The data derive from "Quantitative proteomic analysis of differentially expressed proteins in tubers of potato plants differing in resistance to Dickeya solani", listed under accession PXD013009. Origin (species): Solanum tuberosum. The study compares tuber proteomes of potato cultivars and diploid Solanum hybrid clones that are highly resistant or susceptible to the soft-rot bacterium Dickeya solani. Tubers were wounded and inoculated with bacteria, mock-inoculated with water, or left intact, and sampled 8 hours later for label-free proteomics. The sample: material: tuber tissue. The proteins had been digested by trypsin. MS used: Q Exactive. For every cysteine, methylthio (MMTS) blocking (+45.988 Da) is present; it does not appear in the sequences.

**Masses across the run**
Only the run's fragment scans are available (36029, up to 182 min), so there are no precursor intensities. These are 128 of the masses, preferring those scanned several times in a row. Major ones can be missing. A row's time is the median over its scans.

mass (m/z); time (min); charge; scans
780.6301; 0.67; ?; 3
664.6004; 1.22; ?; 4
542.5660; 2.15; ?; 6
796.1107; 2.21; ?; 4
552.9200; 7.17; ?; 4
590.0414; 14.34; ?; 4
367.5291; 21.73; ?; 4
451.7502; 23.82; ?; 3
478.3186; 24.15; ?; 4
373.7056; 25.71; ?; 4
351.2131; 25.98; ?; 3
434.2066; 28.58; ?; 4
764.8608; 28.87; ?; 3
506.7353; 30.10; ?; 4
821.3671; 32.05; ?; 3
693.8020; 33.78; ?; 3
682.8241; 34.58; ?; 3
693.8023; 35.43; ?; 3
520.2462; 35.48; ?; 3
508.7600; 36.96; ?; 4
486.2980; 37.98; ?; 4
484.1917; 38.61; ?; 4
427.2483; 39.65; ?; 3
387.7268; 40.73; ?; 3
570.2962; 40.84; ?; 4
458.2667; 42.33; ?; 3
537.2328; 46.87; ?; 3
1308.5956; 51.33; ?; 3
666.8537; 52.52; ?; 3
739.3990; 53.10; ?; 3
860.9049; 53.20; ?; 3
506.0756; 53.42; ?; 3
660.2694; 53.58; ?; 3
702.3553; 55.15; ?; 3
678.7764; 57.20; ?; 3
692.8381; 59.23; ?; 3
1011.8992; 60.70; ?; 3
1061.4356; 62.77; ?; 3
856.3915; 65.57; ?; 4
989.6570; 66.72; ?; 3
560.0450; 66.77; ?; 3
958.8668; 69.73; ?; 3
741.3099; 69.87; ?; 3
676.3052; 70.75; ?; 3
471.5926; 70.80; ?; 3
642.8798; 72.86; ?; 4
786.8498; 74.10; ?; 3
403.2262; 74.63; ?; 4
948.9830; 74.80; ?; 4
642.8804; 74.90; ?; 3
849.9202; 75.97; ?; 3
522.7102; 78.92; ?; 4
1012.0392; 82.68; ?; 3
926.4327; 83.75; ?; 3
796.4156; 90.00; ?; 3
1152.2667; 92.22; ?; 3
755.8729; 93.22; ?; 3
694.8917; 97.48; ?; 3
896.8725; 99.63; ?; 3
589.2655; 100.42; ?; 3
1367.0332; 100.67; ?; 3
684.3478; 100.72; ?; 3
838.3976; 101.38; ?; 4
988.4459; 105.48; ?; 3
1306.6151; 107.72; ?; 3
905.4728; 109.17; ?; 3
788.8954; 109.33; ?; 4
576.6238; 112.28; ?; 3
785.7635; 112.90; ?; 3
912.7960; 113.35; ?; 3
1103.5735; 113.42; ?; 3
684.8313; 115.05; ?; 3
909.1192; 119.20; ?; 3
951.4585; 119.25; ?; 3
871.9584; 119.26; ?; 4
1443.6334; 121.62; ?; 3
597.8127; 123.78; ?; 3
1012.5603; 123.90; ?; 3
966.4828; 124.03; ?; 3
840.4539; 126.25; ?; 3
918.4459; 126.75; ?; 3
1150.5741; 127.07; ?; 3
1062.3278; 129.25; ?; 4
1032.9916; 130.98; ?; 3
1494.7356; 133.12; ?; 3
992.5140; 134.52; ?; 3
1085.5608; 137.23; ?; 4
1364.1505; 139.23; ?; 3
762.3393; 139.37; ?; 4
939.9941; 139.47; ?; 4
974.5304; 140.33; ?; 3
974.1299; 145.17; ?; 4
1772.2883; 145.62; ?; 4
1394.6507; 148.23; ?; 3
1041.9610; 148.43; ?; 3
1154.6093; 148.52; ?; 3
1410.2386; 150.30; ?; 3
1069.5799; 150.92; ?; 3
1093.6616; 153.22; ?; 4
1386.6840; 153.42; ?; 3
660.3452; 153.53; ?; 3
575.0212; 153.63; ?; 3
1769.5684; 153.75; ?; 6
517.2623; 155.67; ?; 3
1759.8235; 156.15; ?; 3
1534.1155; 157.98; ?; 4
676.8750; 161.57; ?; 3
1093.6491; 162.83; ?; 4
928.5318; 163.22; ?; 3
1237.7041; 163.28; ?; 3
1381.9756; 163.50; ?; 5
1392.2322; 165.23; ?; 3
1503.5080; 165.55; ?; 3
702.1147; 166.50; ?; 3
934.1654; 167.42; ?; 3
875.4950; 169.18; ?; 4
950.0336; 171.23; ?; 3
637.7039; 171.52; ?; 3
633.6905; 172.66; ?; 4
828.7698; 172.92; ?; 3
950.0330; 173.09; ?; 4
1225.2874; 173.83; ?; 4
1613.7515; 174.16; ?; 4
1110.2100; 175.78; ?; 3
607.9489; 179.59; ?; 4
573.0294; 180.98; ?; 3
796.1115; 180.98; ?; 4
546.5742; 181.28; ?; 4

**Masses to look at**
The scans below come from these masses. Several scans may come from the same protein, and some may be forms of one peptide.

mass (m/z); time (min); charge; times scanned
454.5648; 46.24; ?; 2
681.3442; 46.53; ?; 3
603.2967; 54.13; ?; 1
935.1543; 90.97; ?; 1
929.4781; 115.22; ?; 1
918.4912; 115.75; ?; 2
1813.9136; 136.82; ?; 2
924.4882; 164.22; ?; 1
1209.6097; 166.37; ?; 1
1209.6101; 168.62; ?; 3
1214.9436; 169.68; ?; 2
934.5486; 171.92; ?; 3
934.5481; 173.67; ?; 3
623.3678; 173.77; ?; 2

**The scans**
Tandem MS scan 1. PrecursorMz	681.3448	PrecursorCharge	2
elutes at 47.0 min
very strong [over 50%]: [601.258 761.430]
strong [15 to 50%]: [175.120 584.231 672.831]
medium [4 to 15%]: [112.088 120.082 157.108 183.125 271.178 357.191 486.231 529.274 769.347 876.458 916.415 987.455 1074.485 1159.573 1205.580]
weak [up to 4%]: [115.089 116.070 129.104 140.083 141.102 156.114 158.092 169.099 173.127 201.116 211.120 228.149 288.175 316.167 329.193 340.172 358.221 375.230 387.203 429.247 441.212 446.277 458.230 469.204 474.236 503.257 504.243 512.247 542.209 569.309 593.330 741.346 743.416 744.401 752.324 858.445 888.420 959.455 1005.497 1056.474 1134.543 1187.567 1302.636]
Plausible peptides:
- RAEEDPAFASIR | 99%
From: Patatin-03 (Q2MY48) (or a close relative)
Fragment assignments: 175.12 -> y1, 375.23 -> y3, 446.28 -> y4, 761.43 -> y7, 876.46 -> y8, 1005.50 -> y9, 503.26 -> y9^2+, 1134.54 -> y10, 1205.58 -> y11, 228.15 -> b2, 357.19 -> b3, 486.23 -> b4, 601.26 -> b5, 769.35 -> b7, 916.42 -> b8, 987.46 -> b9, 1074.49 -> b10, 1187.57 -> b11, 157.11 -> y1-H2O, 158.09 -> y1-NH3, 271.18 -> y2-NH3, 429.25 -> y4-NH3, 743.42 -> y7-H2O, 744.40 -> y7-NH3, 858.45 -> y8-H2O, 211.12 -> b2-NH3, 469.20 -> b4-NH3, 584.23 -> b5-NH3, 752.32 -> b7-NH3, 1056.47 -> b10-H2O, 329.19 -> a3, 888.42 -> a8, 959.46 -> a9, 1159.57 -> a11, 672.83 -> precursor-NH3^2+, 141.10 -> internal-PA-CO, 169.10 -> internal-PA, 316.17 -> internal-PAF, 387.20 -> internal-PAFA, 474.24 -> internal-PAFAS, 112.09 -> imm. R-NH3, 120.08 -> imm. F

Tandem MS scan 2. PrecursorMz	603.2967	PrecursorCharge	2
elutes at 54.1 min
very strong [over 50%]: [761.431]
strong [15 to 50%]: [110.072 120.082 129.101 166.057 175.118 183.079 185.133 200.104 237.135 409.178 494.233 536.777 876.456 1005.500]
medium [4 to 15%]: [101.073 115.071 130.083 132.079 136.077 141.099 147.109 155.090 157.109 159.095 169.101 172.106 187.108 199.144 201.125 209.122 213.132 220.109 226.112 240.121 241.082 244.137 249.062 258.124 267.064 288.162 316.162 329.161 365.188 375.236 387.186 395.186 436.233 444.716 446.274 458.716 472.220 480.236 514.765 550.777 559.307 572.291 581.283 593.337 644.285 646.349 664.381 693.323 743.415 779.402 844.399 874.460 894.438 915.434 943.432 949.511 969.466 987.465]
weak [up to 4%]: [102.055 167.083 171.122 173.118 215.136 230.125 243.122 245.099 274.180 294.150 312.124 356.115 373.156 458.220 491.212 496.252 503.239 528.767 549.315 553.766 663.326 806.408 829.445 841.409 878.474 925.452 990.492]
Against scan 1, this peptide measures about 156.10 Da lighter. The peaks in common include that scan's y1, y3, y4, y7, y8 and y9.
Plausible peptides:
- AEEDPAFASIR | 90%
From: Patatin-03 (Q2MY48) (or a close relative)
Fragment assignments: 175.12 -> y1, 375.24 -> y3, 446.27 -> y4, 593.34 -> y5, 664.38 -> y6, 761.43 -> y7, 876.46 -> y8, 1005.50 -> y9, 157.11 -> y1-H2O, 743.42 -> y7-H2O, 183.08 -> b2-H2O, 312.12 -> b3-H2O, 102.06 -> imm. E, 120.08 -> imm. F

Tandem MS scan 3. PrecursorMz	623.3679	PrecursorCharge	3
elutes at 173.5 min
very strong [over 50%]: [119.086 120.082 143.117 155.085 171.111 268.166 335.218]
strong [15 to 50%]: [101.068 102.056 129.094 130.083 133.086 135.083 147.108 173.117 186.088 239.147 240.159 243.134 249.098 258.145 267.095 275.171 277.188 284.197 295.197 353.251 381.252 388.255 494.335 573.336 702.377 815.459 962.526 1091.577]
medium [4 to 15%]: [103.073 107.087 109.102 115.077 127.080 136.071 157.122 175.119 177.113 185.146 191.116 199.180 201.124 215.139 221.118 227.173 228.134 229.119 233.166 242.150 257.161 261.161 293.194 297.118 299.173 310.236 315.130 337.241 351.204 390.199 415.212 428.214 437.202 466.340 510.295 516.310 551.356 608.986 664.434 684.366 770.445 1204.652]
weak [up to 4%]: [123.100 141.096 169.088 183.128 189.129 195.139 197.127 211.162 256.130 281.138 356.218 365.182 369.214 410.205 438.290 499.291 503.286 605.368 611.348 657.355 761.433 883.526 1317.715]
Plausible peptides:
- GIIPGIILEFLEGQLQK | 99%
From: Patatin-03 (Q2MY48) (or a close relative)
Fragment assignments: 275.17 -> y2, 388.26 -> y3, 516.31 -> y4, 573.34 -> y5, 702.38 -> y6, 815.46 -> y7, 962.53 -> y8, 1091.58 -> y9, 1204.65 -> y10, 1317.72 -> y11, 171.11 -> b2, 284.20 -> b3, 381.25 -> b4, 551.36 -> b6, 664.43 -> b7, 257.16 -> y2-H2O, 258.15 -> y2-NH3, 499.29 -> y4-NH3, 684.37 -> y6-H2O, 143.12 -> a2, 353.25 -> a4, 268.17 -> internal-IPG, 297.12 -> internal-EGQ-H2O, 299.17 -> internal-GQL, 315.13 -> internal-EGQ, 356.22 -> internal-ILE, 390.20 -> internal-LEF, 428.21 -> internal-LEGQ, 494.34 -> internal-PGIIL, 503.29 -> internal-ILEF, 102.06 -> imm. E, 120.08 -> imm. F

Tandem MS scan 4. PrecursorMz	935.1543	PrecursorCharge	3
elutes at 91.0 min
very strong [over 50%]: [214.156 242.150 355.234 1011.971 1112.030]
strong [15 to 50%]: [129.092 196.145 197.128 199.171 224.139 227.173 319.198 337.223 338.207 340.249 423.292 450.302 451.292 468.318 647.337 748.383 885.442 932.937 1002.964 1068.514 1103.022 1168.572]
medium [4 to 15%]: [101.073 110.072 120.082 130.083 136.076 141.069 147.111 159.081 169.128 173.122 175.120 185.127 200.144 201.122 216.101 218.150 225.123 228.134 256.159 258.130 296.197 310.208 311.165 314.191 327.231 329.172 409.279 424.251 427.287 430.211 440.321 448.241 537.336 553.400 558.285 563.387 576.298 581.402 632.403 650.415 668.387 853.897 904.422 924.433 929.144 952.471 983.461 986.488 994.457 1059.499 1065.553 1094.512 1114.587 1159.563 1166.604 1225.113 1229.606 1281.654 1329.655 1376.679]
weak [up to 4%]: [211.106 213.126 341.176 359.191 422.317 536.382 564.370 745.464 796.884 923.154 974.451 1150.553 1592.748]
Plausible peptides:
- QLLLLSLGTGTNSEFDKTHTAQETAK | 99%
From: Patatin-03 (Q2MY48) (or a close relative)
Fragment assignments: 147.11 -> y1, 218.15 -> y2, 319.20 -> y3, 448.24 -> y4, 576.30 -> y5, 647.34 -> y6, 748.38 -> y7, 885.44 -> y8, 986.49 -> y9, 1114.59 -> y10, 1229.61 -> y11, 1376.68 -> y12, 1592.75 -> y14, 796.88 -> y14^2+, 853.90 -> y15^2+, 904.42 -> y16^2+, 932.94 -> y17^2+, 983.46 -> y18^2+, 1011.97 -> y19^2+, 1068.51 -> y20^2+, 1112.03 -> y21^2+, 1168.57 -> y22^2+, 1225.11 -> y23^2+, 1281.65 -> y24^2+, 242.15 -> b2, 355.23 -> b3, 468.32 -> b4, 581.40 -> b5, 201.12 -> y2-NH3, 558.29 -> y5-H2O, 924.43 -> y17-NH3^2+, 974.45 -> y18-H2O^2+, 1002.96 -> y19-H2O^2+, 1059.50 -> y20-H2O^2+, 1103.02 -> y21-H2O^2+, 1159.56 -> y22-H2O^2+, 224.14 -> b2-H2O, 225.12 -> b2-NH3, 337.22 -> b3-H2O, 338.21 -> b3-NH3, 450.30 -> b4-H2O, 451.29 -> b4-NH3, 563.39 -> b5-H2O, 564.37 -> b5-NH3, 101.07 -> a1, 214.16 -> a2, 440.32 -> a4, 929.14 -> precursor-H2O^3+, 359.19 -> internal-SLGT, 110.07 -> imm. H, 120.08 -> imm. F

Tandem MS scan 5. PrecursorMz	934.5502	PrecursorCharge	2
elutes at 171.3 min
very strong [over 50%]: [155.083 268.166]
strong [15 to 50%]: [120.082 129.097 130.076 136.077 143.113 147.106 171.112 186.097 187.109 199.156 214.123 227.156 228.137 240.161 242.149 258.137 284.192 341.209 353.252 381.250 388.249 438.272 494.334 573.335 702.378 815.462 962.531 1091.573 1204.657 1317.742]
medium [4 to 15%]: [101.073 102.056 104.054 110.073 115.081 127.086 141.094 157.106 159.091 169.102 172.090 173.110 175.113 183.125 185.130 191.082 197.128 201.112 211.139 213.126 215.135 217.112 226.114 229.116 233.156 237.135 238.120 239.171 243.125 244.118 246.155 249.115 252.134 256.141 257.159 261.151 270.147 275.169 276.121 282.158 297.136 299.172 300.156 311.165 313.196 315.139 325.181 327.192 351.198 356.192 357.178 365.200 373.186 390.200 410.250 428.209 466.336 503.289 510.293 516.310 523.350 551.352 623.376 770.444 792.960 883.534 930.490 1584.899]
Same neutral mass as scan 3, in a different charge state, but 2 min earlier. Recurring here: scan 3's y4, y5, y6, y7, y8, y9, y10 and y11.
Plausible peptides:
- GIIPGIILEFLEGQLQK | 99%
From: Patatin-03 (Q2MY48) (or a close relative)
Fragment assignments: 275.17 -> y2, 516.31 -> y4, 573.34 -> y5, 702.38 -> y6, 815.46 -> y7, 962.53 -> y8, 1091.57 -> y9, 1204.66 -> y10, 1317.74 -> y11, 1584.90 -> y14, 792.96 -> y14^2+, 171.11 -> b2, 381.25 -> b4, 438.27 -> b5, 551.35 -> b6, 257.16 -> y2-H2O, 353.25 -> a4, 268.17 -> internal-IPG, 299.17 -> internal-GQL, 300.16 -> internal-LEG, 390.20 -> internal-LEF, 494.33 -> internal-PGIIL, 503.29 -> internal-ILEF, 623.38 -> internal-PGIILE, 102.06 -> imm. E, 120.08 -> imm. F

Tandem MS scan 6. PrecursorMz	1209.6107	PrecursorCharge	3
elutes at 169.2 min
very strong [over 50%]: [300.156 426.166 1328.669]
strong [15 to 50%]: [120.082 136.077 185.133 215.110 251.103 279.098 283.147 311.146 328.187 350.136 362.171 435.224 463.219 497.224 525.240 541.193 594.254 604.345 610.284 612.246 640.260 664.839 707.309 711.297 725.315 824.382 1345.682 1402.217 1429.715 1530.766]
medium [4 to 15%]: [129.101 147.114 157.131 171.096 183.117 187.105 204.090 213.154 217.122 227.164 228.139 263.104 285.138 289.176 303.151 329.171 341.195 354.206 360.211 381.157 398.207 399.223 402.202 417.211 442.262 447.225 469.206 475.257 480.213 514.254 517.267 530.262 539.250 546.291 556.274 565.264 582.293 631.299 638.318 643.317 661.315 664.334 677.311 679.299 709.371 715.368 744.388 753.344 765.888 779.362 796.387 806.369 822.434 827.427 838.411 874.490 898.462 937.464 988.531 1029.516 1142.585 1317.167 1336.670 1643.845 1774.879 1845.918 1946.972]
Plausible peptides:
- LADYFDVIGGTSTGGLLTAMITTPNENNRPFAAAK | 99%
From: Patatin-03 (Q2MY48) (or a close relative)
Fragment assignments: 147.11 -> y1, 604.35 -> y6, 874.49 -> y8, 988.53 -> y9, 1328.67 -> y12, 664.84 -> y12^2+, 1429.72 -> y13, 715.37 -> y13^2+, 1530.77 -> y14, 765.89 -> y14^2+, 1643.85 -> y15, 822.43 -> y15^2+, 1774.88 -> y16, 1845.92 -> y17, 1946.97 -> y18, 1317.17 -> y26^2+, 1345.68 -> y27^2+, 1402.22 -> y28^2+, 300.16 -> b3, 463.22 -> b4, 610.28 -> b5, 725.32 -> b6, 824.38 -> b7, 937.46 -> b8, 129.10 -> y1-H2O, 1336.67 -> y27-H2O^2+, 707.31 -> b6-H2O, 806.37 -> b7-H2O, 157.13 -> a2, 435.22 -> a4, 582.29 -> a5, 796.39 -> a7, 328.19 -> internal-DVI, 350.14 -> internal-ADY, 362.17 -> internal-FDV, 426.17 -> internal-DYF, 447.23 -> internal-MITT, 475.26 -> internal-FDVI, 541.19 -> internal-DYFD, 120.08 -> imm. F, 136.08 -> imm. Y

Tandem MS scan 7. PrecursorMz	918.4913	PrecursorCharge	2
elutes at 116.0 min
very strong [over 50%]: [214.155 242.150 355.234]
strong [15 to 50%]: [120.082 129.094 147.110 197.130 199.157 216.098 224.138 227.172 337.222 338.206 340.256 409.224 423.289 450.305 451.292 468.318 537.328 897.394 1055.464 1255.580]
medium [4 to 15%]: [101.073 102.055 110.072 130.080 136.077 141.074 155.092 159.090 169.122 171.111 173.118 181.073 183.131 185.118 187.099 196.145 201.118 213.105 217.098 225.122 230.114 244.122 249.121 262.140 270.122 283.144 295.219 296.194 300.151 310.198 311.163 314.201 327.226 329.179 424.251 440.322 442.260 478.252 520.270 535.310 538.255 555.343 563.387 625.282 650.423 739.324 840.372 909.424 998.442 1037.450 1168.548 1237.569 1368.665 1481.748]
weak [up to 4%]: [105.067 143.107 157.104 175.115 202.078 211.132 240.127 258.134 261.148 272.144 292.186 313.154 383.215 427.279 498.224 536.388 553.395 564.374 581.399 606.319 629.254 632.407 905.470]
Relative to scan 4, the neutral mass is about 967.47 Da lighter. Recurring here: that scan's b2, b3, b4, b5 and y1. Shifted by that mass: that scan's y11 to 262.14 (y2 here), y14 to 625.28 (y5 here).
Plausible peptides:
- QLLLLSLGTGTNSEFDK | 99%
From: Patatin-03 (Q2MY48) (or a close relative)
Fragment assignments: 147.11 -> y1, 262.14 -> y2, 538.26 -> y4, 625.28 -> y5, 739.32 -> y6, 840.37 -> y7, 897.39 -> y8, 998.44 -> y9, 1055.46 -> y10, 1168.55 -> y11, 1255.58 -> y12, 1368.67 -> y13, 1481.75 -> y14, 242.15 -> b2, 355.23 -> b3, 468.32 -> b4, 581.40 -> b5, 1037.45 -> y10-H2O, 1237.57 -> y12-H2O, 224.14 -> b2-H2O, 225.12 -> b2-NH3, 337.22 -> b3-H2O, 338.21 -> b3-NH3, 450.31 -> b4-H2O, 451.29 -> b4-NH3, 563.39 -> b5-H2O, 564.37 -> b5-NH3, 650.42 -> b6-H2O, 214.16 -> a2, 440.32 -> a4, 171.11 -> internal-LG, 216.10 -> internal-TN, 329.18 -> internal-LGTG, 102.06 -> imm. E, 120.08 -> imm. F

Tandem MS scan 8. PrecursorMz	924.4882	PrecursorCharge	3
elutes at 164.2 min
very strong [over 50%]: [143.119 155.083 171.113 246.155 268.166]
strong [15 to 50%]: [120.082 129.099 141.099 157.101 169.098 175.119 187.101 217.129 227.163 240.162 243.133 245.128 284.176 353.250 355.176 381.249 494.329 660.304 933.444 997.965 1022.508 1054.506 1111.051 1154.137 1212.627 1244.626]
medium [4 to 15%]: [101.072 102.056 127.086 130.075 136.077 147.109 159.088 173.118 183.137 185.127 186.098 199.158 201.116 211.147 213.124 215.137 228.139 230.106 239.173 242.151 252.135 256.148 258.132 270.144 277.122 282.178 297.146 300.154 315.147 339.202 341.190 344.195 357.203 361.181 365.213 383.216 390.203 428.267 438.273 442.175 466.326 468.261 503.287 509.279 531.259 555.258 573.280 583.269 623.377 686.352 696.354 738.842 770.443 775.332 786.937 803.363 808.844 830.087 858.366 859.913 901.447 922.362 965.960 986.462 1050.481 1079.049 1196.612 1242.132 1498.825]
Against scan 5, this peptide measures about 903.36 Da heavier. Shared peaks include that scan's b2, b4 and b5. Shifted by that mass, divided by the ion's charge: that scan's y14^2+ to 1244.63 (y22^2+ here).
Plausible peptides:
- GIIPGIILEFLEGQLQKM(+15.99)DNNADAR | 99%
From: Patatin-03 (Q2MY48) (or a close relative)
Fragment assignments: 175.12 -> y1, 246.16 -> y2, 361.18 -> y3, 660.30 -> y6, 775.33 -> y7, 922.36 -> y8, 738.84 -> y13^2+, 803.36 -> y14^2+, 859.91 -> y15^2+, 933.44 -> y16^2+, 997.97 -> y17^2+, 1054.51 -> y18^2+, 1111.05 -> y19^2+, 1244.63 -> y22^2+, 830.09 -> y22^3+, 171.11 -> b2, 381.25 -> b4, 438.27 -> b5, 858.37 -> y8-CH4SO, 986.46 -> y9-CH4SO, 901.45 -> y16-CH4SO^2+, 965.96 -> y17-CH4SO^2+, 1022.51 -> y18-CH4SO^2+, 1079.05 -> y19-CH4SO^2+, 1212.63 -> y22-CH4SO^2+, 143.12 -> a2, 268.17 -> internal-IPG, 300.15 -> internal-LEG, 390.20 -> internal-LEF, 503.29 -> internal-ILEF, 623.38 -> internal-PGIILE, 101.07 -> imm. Q, 102.06 -> imm. E, 120.08 -> imm. F

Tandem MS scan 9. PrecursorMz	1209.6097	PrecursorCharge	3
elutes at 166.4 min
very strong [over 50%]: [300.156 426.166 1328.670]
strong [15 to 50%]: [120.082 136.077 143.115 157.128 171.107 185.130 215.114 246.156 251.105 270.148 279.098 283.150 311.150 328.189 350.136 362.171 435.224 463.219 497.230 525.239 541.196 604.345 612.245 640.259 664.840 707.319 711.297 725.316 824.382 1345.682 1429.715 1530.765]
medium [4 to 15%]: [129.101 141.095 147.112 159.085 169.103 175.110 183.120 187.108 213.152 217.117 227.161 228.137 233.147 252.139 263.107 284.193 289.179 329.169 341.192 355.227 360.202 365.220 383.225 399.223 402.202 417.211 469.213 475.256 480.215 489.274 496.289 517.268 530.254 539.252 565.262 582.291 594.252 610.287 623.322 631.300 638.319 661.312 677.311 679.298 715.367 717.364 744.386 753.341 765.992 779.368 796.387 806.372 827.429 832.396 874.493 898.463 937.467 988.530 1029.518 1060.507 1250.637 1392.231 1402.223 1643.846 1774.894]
The same precursor as scan 6, but 3 min earlier. Recurring here: scan 6's y12^2+, y13, y13^2+, y14, y15, y16, y27^2+ and y28^2+.
Plausible peptides:
- LADYFDVIGGTSTGGLLTAMITTPNENNRPFAAAK | 90%
From: Patatin-03 (Q2MY48) (or a close relative)
Fragment assignments: 147.11 -> y1, 604.35 -> y6, 874.49 -> y8, 988.53 -> y9, 1328.67 -> y12, 664.84 -> y12^2+, 1429.72 -> y13, 715.37 -> y13^2+, 1530.77 -> y14, 1643.85 -> y15, 1774.89 -> y16, 1345.68 -> y27^2+, 1402.22 -> y28^2+, 185.13 -> b2, 300.16 -> b3, 463.22 -> b4, 610.29 -> b5, 725.32 -> b6, 824.38 -> b7, 937.47 -> b8, 129.10 -> y1-H2O, 806.37 -> b7-H2O, 435.22 -> a4, 582.29 -> a5, 796.39 -> a7, 328.19 -> internal-DVI, 350.14 -> internal-ADY, 362.17 -> internal-FDV, 426.17 -> internal-DYF, 475.26 -> internal-FDVI, 541.20 -> internal-DYFD, 120.08 -> imm. F, 136.08 -> imm. Y

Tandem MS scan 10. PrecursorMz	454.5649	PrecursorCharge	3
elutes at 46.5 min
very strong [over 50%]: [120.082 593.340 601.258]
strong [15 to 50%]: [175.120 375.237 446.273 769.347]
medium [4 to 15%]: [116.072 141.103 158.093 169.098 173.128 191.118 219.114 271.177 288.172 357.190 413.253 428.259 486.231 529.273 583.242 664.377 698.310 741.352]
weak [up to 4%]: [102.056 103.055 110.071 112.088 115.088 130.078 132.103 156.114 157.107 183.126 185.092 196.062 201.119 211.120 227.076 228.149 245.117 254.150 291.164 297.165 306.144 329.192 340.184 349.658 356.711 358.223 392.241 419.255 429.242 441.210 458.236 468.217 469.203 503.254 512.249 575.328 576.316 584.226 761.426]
The same neutral mass as scan 1, in a different charge state. Shared peaks include that scan's b4, b5, b7, y1, y3, y4, y7 and y9^2+.
Plausible peptides:
- RAEEDPAFASIR | 99%
From: Patatin-03 (Q2MY48) (or a close relative)
Fragment assignments: 175.12 -> y1, 375.24 -> y3, 446.27 -> y4, 593.34 -> y5, 664.38 -> y6, 761.43 -> y7, 503.25 -> y9^2+, 228.15 -> b2, 357.19 -> b3, 486.23 -> b4, 601.26 -> b5, 698.31 -> b6, 349.66 -> b6^2+, 769.35 -> b7, 157.11 -> y1-H2O, 158.09 -> y1-NH3, 271.18 -> y2-NH3, 428.26 -> y4-H2O, 429.24 -> y4-NH3, 575.33 -> y5-H2O, 576.32 -> y5-NH3, 288.17 -> y5-H2O^2+, 211.12 -> b2-NH3, 468.22 -> b4-H2O, 469.20 -> b4-NH3, 583.24 -> b5-H2O, 584.23 -> b5-NH3, 329.19 -> a3, 458.24 -> a4, 741.35 -> a7, 141.10 -> internal-PA-CO, 169.10 -> internal-PA, 191.12 -> internal-AF-CO, 219.11 -> internal-AF, 306.14 -> internal-FAS, 102.06 -> imm. E, 112.09 -> imm. R-NH3, 120.08 -> imm. F

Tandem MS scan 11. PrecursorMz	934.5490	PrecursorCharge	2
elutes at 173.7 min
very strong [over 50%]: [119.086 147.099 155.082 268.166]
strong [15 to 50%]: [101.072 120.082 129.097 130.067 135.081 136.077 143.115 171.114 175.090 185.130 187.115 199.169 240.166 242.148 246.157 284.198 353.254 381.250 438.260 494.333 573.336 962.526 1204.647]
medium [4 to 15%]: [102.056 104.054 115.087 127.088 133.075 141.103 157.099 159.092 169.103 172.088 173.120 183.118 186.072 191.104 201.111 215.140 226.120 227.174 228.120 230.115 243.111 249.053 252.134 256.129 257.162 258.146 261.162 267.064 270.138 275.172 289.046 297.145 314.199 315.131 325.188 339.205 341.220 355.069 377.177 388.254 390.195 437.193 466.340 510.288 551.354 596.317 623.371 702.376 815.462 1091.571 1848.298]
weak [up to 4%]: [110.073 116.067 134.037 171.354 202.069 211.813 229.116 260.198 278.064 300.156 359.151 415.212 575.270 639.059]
Same neutral mass as scan 3, at another charge and at about the same time. The peaks in common include scan 3's y2, y3, y5, y6, y7, y8, y9 and y10.
Plausible peptides:
- GIIPGIILEFLEGQLQK | 90%
- GIIPIGILEFLEGQLQK | 10%
The peaks leave doubt about the order of one residue pair.
From: Patatin-03 (Q2MY48) (or a close relative)
Fragment assignments, taking the likeliest candidate: 275.17 -> y2, 388.25 -> y3, 573.34 -> y5, 702.38 -> y6, 815.46 -> y7, 962.53 -> y8, 1091.57 -> y9, 1204.65 -> y10, 171.11 -> b2, 284.20 -> b3, 381.25 -> b4, 551.35 -> b6, 257.16 -> y2-H2O, 258.15 -> y2-NH3, 353.25 -> a4, 268.17 -> internal-IPG, 300.16 -> internal-LEG, 315.13 -> internal-EGQ, 494.33 -> internal-PGIIL, 623.37 -> internal-PGIILE, 101.07 -> imm. Q, 102.06 -> imm. E, 120.08 -> imm. F

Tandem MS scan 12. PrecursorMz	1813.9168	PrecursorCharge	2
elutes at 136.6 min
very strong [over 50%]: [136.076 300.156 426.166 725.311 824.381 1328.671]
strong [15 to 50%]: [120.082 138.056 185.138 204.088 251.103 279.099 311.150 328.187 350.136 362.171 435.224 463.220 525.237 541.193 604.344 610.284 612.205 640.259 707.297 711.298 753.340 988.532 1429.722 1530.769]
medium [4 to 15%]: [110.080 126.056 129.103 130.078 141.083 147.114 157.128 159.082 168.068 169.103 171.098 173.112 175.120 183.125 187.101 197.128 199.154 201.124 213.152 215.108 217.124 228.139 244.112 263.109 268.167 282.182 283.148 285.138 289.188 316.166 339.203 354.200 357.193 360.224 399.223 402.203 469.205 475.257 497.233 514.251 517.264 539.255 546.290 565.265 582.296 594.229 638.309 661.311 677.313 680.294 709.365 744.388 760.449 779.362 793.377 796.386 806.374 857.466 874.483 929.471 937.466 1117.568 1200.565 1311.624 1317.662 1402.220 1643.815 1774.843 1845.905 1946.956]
The same neutral mass as scan 6, in a different charge state, but 33 min earlier. Shared peaks include scan 6's y8, y9, y12, y13, y14, y17, y18 and y28^2+.
Plausible peptides:
- LADYFDVIGGTSTGGLLTAMITTPNENNRPFAAAK | 99%
From: Patatin-03 (Q2MY48) (or a close relative)
Fragment assignments: 147.11 -> y1, 289.19 -> y3, 360.22 -> y4, 604.34 -> y6, 760.45 -> y7, 874.48 -> y8, 988.53 -> y9, 1117.57 -> y10, 1328.67 -> y12, 1429.72 -> y13, 1530.77 -> y14, 1845.91 -> y17, 1946.96 -> y18, 1402.22 -> y28^2+, 300.16 -> b3, 463.22 -> b4, 610.28 -> b5, 725.31 -> b6, 824.38 -> b7, 937.47 -> b8, 129.10 -> y1-H2O, 201.12 -> y2-NH3, 857.47 -> y8-NH3, 1311.62 -> y12-NH3, 707.30 -> b6-H2O, 806.37 -> b7-H2O, 435.22 -> a4, 582.30 -> a5, 796.39 -> a7, 251.10 -> internal-DY-CO, 279.10 -> internal-DY, 316.17 -> internal-AMI, 328.19 -> internal-DVI, 350.14 -> internal-ADY, 362.17 -> internal-FDV, 426.17 -> internal-DYF, 475.26 -> internal-FDVI, 525.24 -> internal-YFDV, 541.19 -> internal-DYFD, 120.08 -> imm. F, 136.08 -> imm. Y

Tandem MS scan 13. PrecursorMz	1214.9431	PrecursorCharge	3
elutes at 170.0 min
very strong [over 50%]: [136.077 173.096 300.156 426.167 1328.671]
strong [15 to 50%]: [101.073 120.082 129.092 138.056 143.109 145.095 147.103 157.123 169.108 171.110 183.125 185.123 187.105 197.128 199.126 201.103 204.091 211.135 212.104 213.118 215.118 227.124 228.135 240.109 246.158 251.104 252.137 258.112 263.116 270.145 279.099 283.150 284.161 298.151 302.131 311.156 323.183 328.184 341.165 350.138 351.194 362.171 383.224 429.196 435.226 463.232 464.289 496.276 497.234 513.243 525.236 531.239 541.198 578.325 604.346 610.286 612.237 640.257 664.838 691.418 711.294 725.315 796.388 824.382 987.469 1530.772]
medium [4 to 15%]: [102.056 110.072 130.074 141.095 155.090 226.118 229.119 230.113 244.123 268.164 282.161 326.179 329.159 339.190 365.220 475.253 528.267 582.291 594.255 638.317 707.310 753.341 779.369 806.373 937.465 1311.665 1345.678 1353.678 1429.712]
Relative to scan 12, the neutral mass is about 15.99 Da heavier. The peaks in common include scan 12's b5, b6, b7, b8, y6, y12, y13 and y14.
Plausible peptides:
- LADYFDVIGGTSTGGLLTAM(+15.99)ITTPNENNRPFAAAK | 90%
From: Patatin-03 (Q2MY48) (or a close relative)
Fragment assignments: 145.10 -> y3^2+, 604.35 -> y6, 1328.67 -> y12, 664.84 -> y12^2+, 1429.71 -> y13, 1530.77 -> y14, 1353.68 -> y27^2+, 300.16 -> b3, 610.29 -> b5, 725.32 -> b6, 824.38 -> b7, 937.47 -> b8, 707.31 -> b6-H2O, 806.37 -> b7-H2O, 582.29 -> a5, 796.39 -> a7, 228.14 -> internal-IGG, 328.18 -> internal-DVI, 362.17 -> internal-FDV, 426.17 -> internal-DYF, 475.25 -> internal-FDVI, 525.24 -> internal-YFDV, 102.06 -> imm. E, 120.08 -> imm. F, 136.08 -> imm. Y

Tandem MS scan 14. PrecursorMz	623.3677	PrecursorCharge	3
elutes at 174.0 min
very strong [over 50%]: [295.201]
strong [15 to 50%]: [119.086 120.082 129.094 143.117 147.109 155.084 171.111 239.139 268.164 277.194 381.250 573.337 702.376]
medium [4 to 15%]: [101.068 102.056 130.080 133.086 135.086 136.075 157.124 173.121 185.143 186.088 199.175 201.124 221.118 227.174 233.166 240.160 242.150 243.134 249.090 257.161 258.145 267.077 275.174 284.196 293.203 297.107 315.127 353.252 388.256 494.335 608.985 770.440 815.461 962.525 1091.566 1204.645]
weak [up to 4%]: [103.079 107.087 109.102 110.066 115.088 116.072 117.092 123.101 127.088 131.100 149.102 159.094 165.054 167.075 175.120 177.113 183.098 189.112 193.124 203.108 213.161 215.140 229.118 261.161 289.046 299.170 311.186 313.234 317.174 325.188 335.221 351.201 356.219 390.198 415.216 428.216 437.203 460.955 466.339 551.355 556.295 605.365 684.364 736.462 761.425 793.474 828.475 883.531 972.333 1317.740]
The same precursor as scan 3. The peaks in common include that scan's y3, y5, y6, y7, y8, y9, y10 and y11.
Plausible peptides:
- GIIPGIILEFLEGQLQK | 98%
From: Patatin-03 (Q2MY48) (or a close relative)
Fragment assignments: 275.17 -> y2, 388.26 -> y3, 573.34 -> y5, 702.38 -> y6, 815.46 -> y7, 962.53 -> y8, 1091.57 -> y9, 1204.65 -> y10, 1317.74 -> y11, 171.11 -> b2, 284.20 -> b3, 381.25 -> b4, 551.36 -> b6, 257.16 -> y2-H2O, 258.15 -> y2-NH3, 684.36 -> y6-H2O, 143.12 -> a2, 353.25 -> a4, 268.16 -> internal-IPG, 299.17 -> internal-GQL, 315.13 -> internal-EGQ, 356.22 -> internal-ILE, 428.22 -> internal-LEGQ, 494.34 -> internal-PGIIL, 102.06 -> imm. E, 120.08 -> imm. F

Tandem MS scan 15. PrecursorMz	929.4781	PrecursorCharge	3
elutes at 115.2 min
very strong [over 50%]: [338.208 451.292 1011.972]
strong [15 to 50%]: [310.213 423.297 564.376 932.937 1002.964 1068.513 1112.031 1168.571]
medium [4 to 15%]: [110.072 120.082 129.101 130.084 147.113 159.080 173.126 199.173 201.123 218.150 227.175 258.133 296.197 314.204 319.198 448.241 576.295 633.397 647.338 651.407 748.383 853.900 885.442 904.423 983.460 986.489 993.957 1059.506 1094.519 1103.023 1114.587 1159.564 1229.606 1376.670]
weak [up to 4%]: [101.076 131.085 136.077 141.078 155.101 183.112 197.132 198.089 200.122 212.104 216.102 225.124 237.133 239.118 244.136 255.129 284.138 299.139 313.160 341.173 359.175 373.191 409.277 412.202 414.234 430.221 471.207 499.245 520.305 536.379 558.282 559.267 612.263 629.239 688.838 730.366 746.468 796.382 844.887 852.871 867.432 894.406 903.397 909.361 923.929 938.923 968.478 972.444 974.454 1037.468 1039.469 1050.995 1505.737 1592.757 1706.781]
Against scan 4, this peptide measures about 17.03 Da lighter. Recurring here: that scan's y15^2+, y16^2+, y17^2+, y18^2+, y19^2+, y20^2+, y21^2+ and y22^2+. Shifted by that mass: that scan's b2 to 225.12, b3 to 338.21, b4 to 451.29, b5 to 564.38.
Plausible peptides:
- (-17.03)-QLLLLSLGTGTNSEFDKTHTAQETAK | 99%
From: Patatin-03 (Q2MY48) (or a close relative)
Fragment assignments: 147.11 -> y1, 218.15 -> y2, 319.20 -> y3, 448.24 -> y4, 576.30 -> y5, 647.34 -> y6, 748.38 -> y7, 885.44 -> y8, 986.49 -> y9, 1114.59 -> y10, 1229.61 -> y11, 1376.67 -> y12, 688.84 -> y12^2+, 1505.74 -> y13, 1592.76 -> y14, 1706.78 -> y15, 853.90 -> y15^2+, 904.42 -> y16^2+, 932.94 -> y17^2+, 983.46 -> y18^2+, 1011.97 -> y19^2+, 1068.51 -> y20^2+, 1112.03 -> y21^2+, 1168.57 -> y22^2+, 225.12 -> b2, 338.21 -> b3, 451.29 -> b4, 564.38 -> b5, 651.41 -> b6, 129.10 -> y1-H2O, 130.08 -> y1-NH3, 201.12 -> y2-NH3, 558.28 -> y5-H2O, 559.27 -> y5-NH3, 730.37 -> y7-H2O, 867.43 -> y8-H2O, 968.48 -> y9-H2O, 844.89 -> y15-H2O^2+, 923.93 -> y17-H2O^2+, 974.45 -> y18-H2O^2+, 1002.96 -> y19-H2O^2+, 1059.51 -> y20-H2O^2+, 1103.02 -> y21-H2O^2+, 1159.56 -> y22-H2O^2+, 633.40 -> b6-H2O, 197.13 -> a2, 310.21 -> a3, 423.30 -> a4, 536.38 -> a5, 227.18 -> internal-LL, 110.07 -> imm. H, 120.08 -> imm. F

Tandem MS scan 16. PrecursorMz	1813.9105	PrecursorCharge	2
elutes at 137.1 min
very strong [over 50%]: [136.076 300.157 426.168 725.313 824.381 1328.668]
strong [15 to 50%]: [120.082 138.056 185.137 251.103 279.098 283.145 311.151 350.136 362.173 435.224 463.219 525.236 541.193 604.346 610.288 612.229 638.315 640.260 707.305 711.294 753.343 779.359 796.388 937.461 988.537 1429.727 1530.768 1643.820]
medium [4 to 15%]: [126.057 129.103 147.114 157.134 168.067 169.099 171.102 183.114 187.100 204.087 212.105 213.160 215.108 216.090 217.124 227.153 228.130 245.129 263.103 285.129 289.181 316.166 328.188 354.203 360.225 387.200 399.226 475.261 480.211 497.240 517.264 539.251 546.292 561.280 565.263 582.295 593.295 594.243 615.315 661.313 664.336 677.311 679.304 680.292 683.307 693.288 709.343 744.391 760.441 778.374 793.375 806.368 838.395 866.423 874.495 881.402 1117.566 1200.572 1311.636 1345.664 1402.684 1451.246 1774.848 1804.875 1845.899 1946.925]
Same neutral mass as scan 9, in a different charge state, but 29 min earlier. Shared peaks include that scan's y6, y8, y9, y12, y13, y14, y15 and y27^2+.
Plausible peptides:
- LADYFDVIGGTSTGGLLTAMITTPNENNRPFAAAK | 99%
From: Patatin-03 (Q2MY48) (or a close relative)
Fragment assignments: 147.11 -> y1, 360.23 -> y4, 604.35 -> y6, 760.44 -> y7, 874.50 -> y8, 988.54 -> y9, 1117.57 -> y10, 1328.67 -> y12, 1429.73 -> y13, 1530.77 -> y14, 1643.82 -> y15, 1845.90 -> y17, 1345.66 -> y27^2+, 300.16 -> b3, 463.22 -> b4, 610.29 -> b5, 725.31 -> b6, 824.38 -> b7, 937.46 -> b8, 129.10 -> y1-H2O, 1311.64 -> y12-NH3, 707.31 -> b6-H2O, 806.37 -> b7-H2O, 157.13 -> a2, 435.22 -> a4, 582.30 -> a5, 796.39 -> a7, 1804.88 -> precursor-H2O^2+, 212.11 -> internal-PN, 213.16 -> internal-VI, 245.13 -> internal-PF, 251.10 -> internal-DY-CO, 263.10 -> internal-FD, 279.10 -> internal-DY, 316.17 -> internal-PFA, 328.19 -> internal-DVI, 350.14 -> internal-ADY, 362.17 -> internal-FDV, 426.17 -> internal-DYF, 525.24 -> internal-YFDV, 541.19 -> internal-DYFD, 120.08 -> imm. F, 136.08 -> imm. Y

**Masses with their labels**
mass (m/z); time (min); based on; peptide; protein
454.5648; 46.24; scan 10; RAEEDPAFASIR; Patatin-03 (Q2MY48) (or a close relative)
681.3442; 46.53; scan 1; RAEEDPAFASIR; Patatin-03 (Q2MY48) (or a close relative)
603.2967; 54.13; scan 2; AEEDPAFASIR; Patatin-03 (Q2MY48) (or a close relative)
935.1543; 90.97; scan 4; QLLLLSLGTGTNSEFDKTHTAQETAK; Patatin-03 (Q2MY48) (or a close relative)
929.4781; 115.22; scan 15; (-17.03)-QLLLLSLGTGTNSEFDKTHTAQETAK; Patatin-03 (Q2MY48) (or a close relative)
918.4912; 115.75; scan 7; QLLLLSLGTGTNSEFDK; Patatin-03 (Q2MY48) (or a close relative)
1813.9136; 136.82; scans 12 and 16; LADYFDVIGGTSTGGLLTAMITTPNENNRPFAAAK; Patatin-03 (Q2MY48) (or a close relative)
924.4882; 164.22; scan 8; GIIPGIILEFLEGQLQKM(+15.99)DNNADAR; Patatin-03 (Q2MY48) (or a close relative)
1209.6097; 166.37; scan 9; LADYFDVIGGTSTGGLLTAMITTPNENNRPFAAAK; Patatin-03 (Q2MY48) (or a close relative)
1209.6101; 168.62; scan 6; LADYFDVIGGTSTGGLLTAMITTPNENNRPFAAAK; Patatin-03 (Q2MY48) (or a close relative)
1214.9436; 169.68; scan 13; LADYFDVIGGTSTGGLLTAM(+15.99)ITTPNENNRPFAAAK; Patatin-03 (Q2MY48) (or a close relative)
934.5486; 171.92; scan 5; GIIPGIILEFLEGQLQK; Patatin-03 (Q2MY48) (or a close relative)
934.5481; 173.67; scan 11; GIIPGIILEFLEGQLQK; Patatin-03 (Q2MY48) (or a close relative)
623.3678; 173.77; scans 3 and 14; GIIPGIILEFLEGQLQK; Patatin-03 (Q2MY48) (or a close relative)

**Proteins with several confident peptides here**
- Scans 1, 2, 3, 4, 5, 6, 7, 8, 9, 10, 11, 12, 13, 14, 15 and 16: 7 peptides of Patatin-03 (Q2MY48). These scans cover residues 41-100, 236-247 and 253-278 of its 387 residues. Each could also come from a close relative.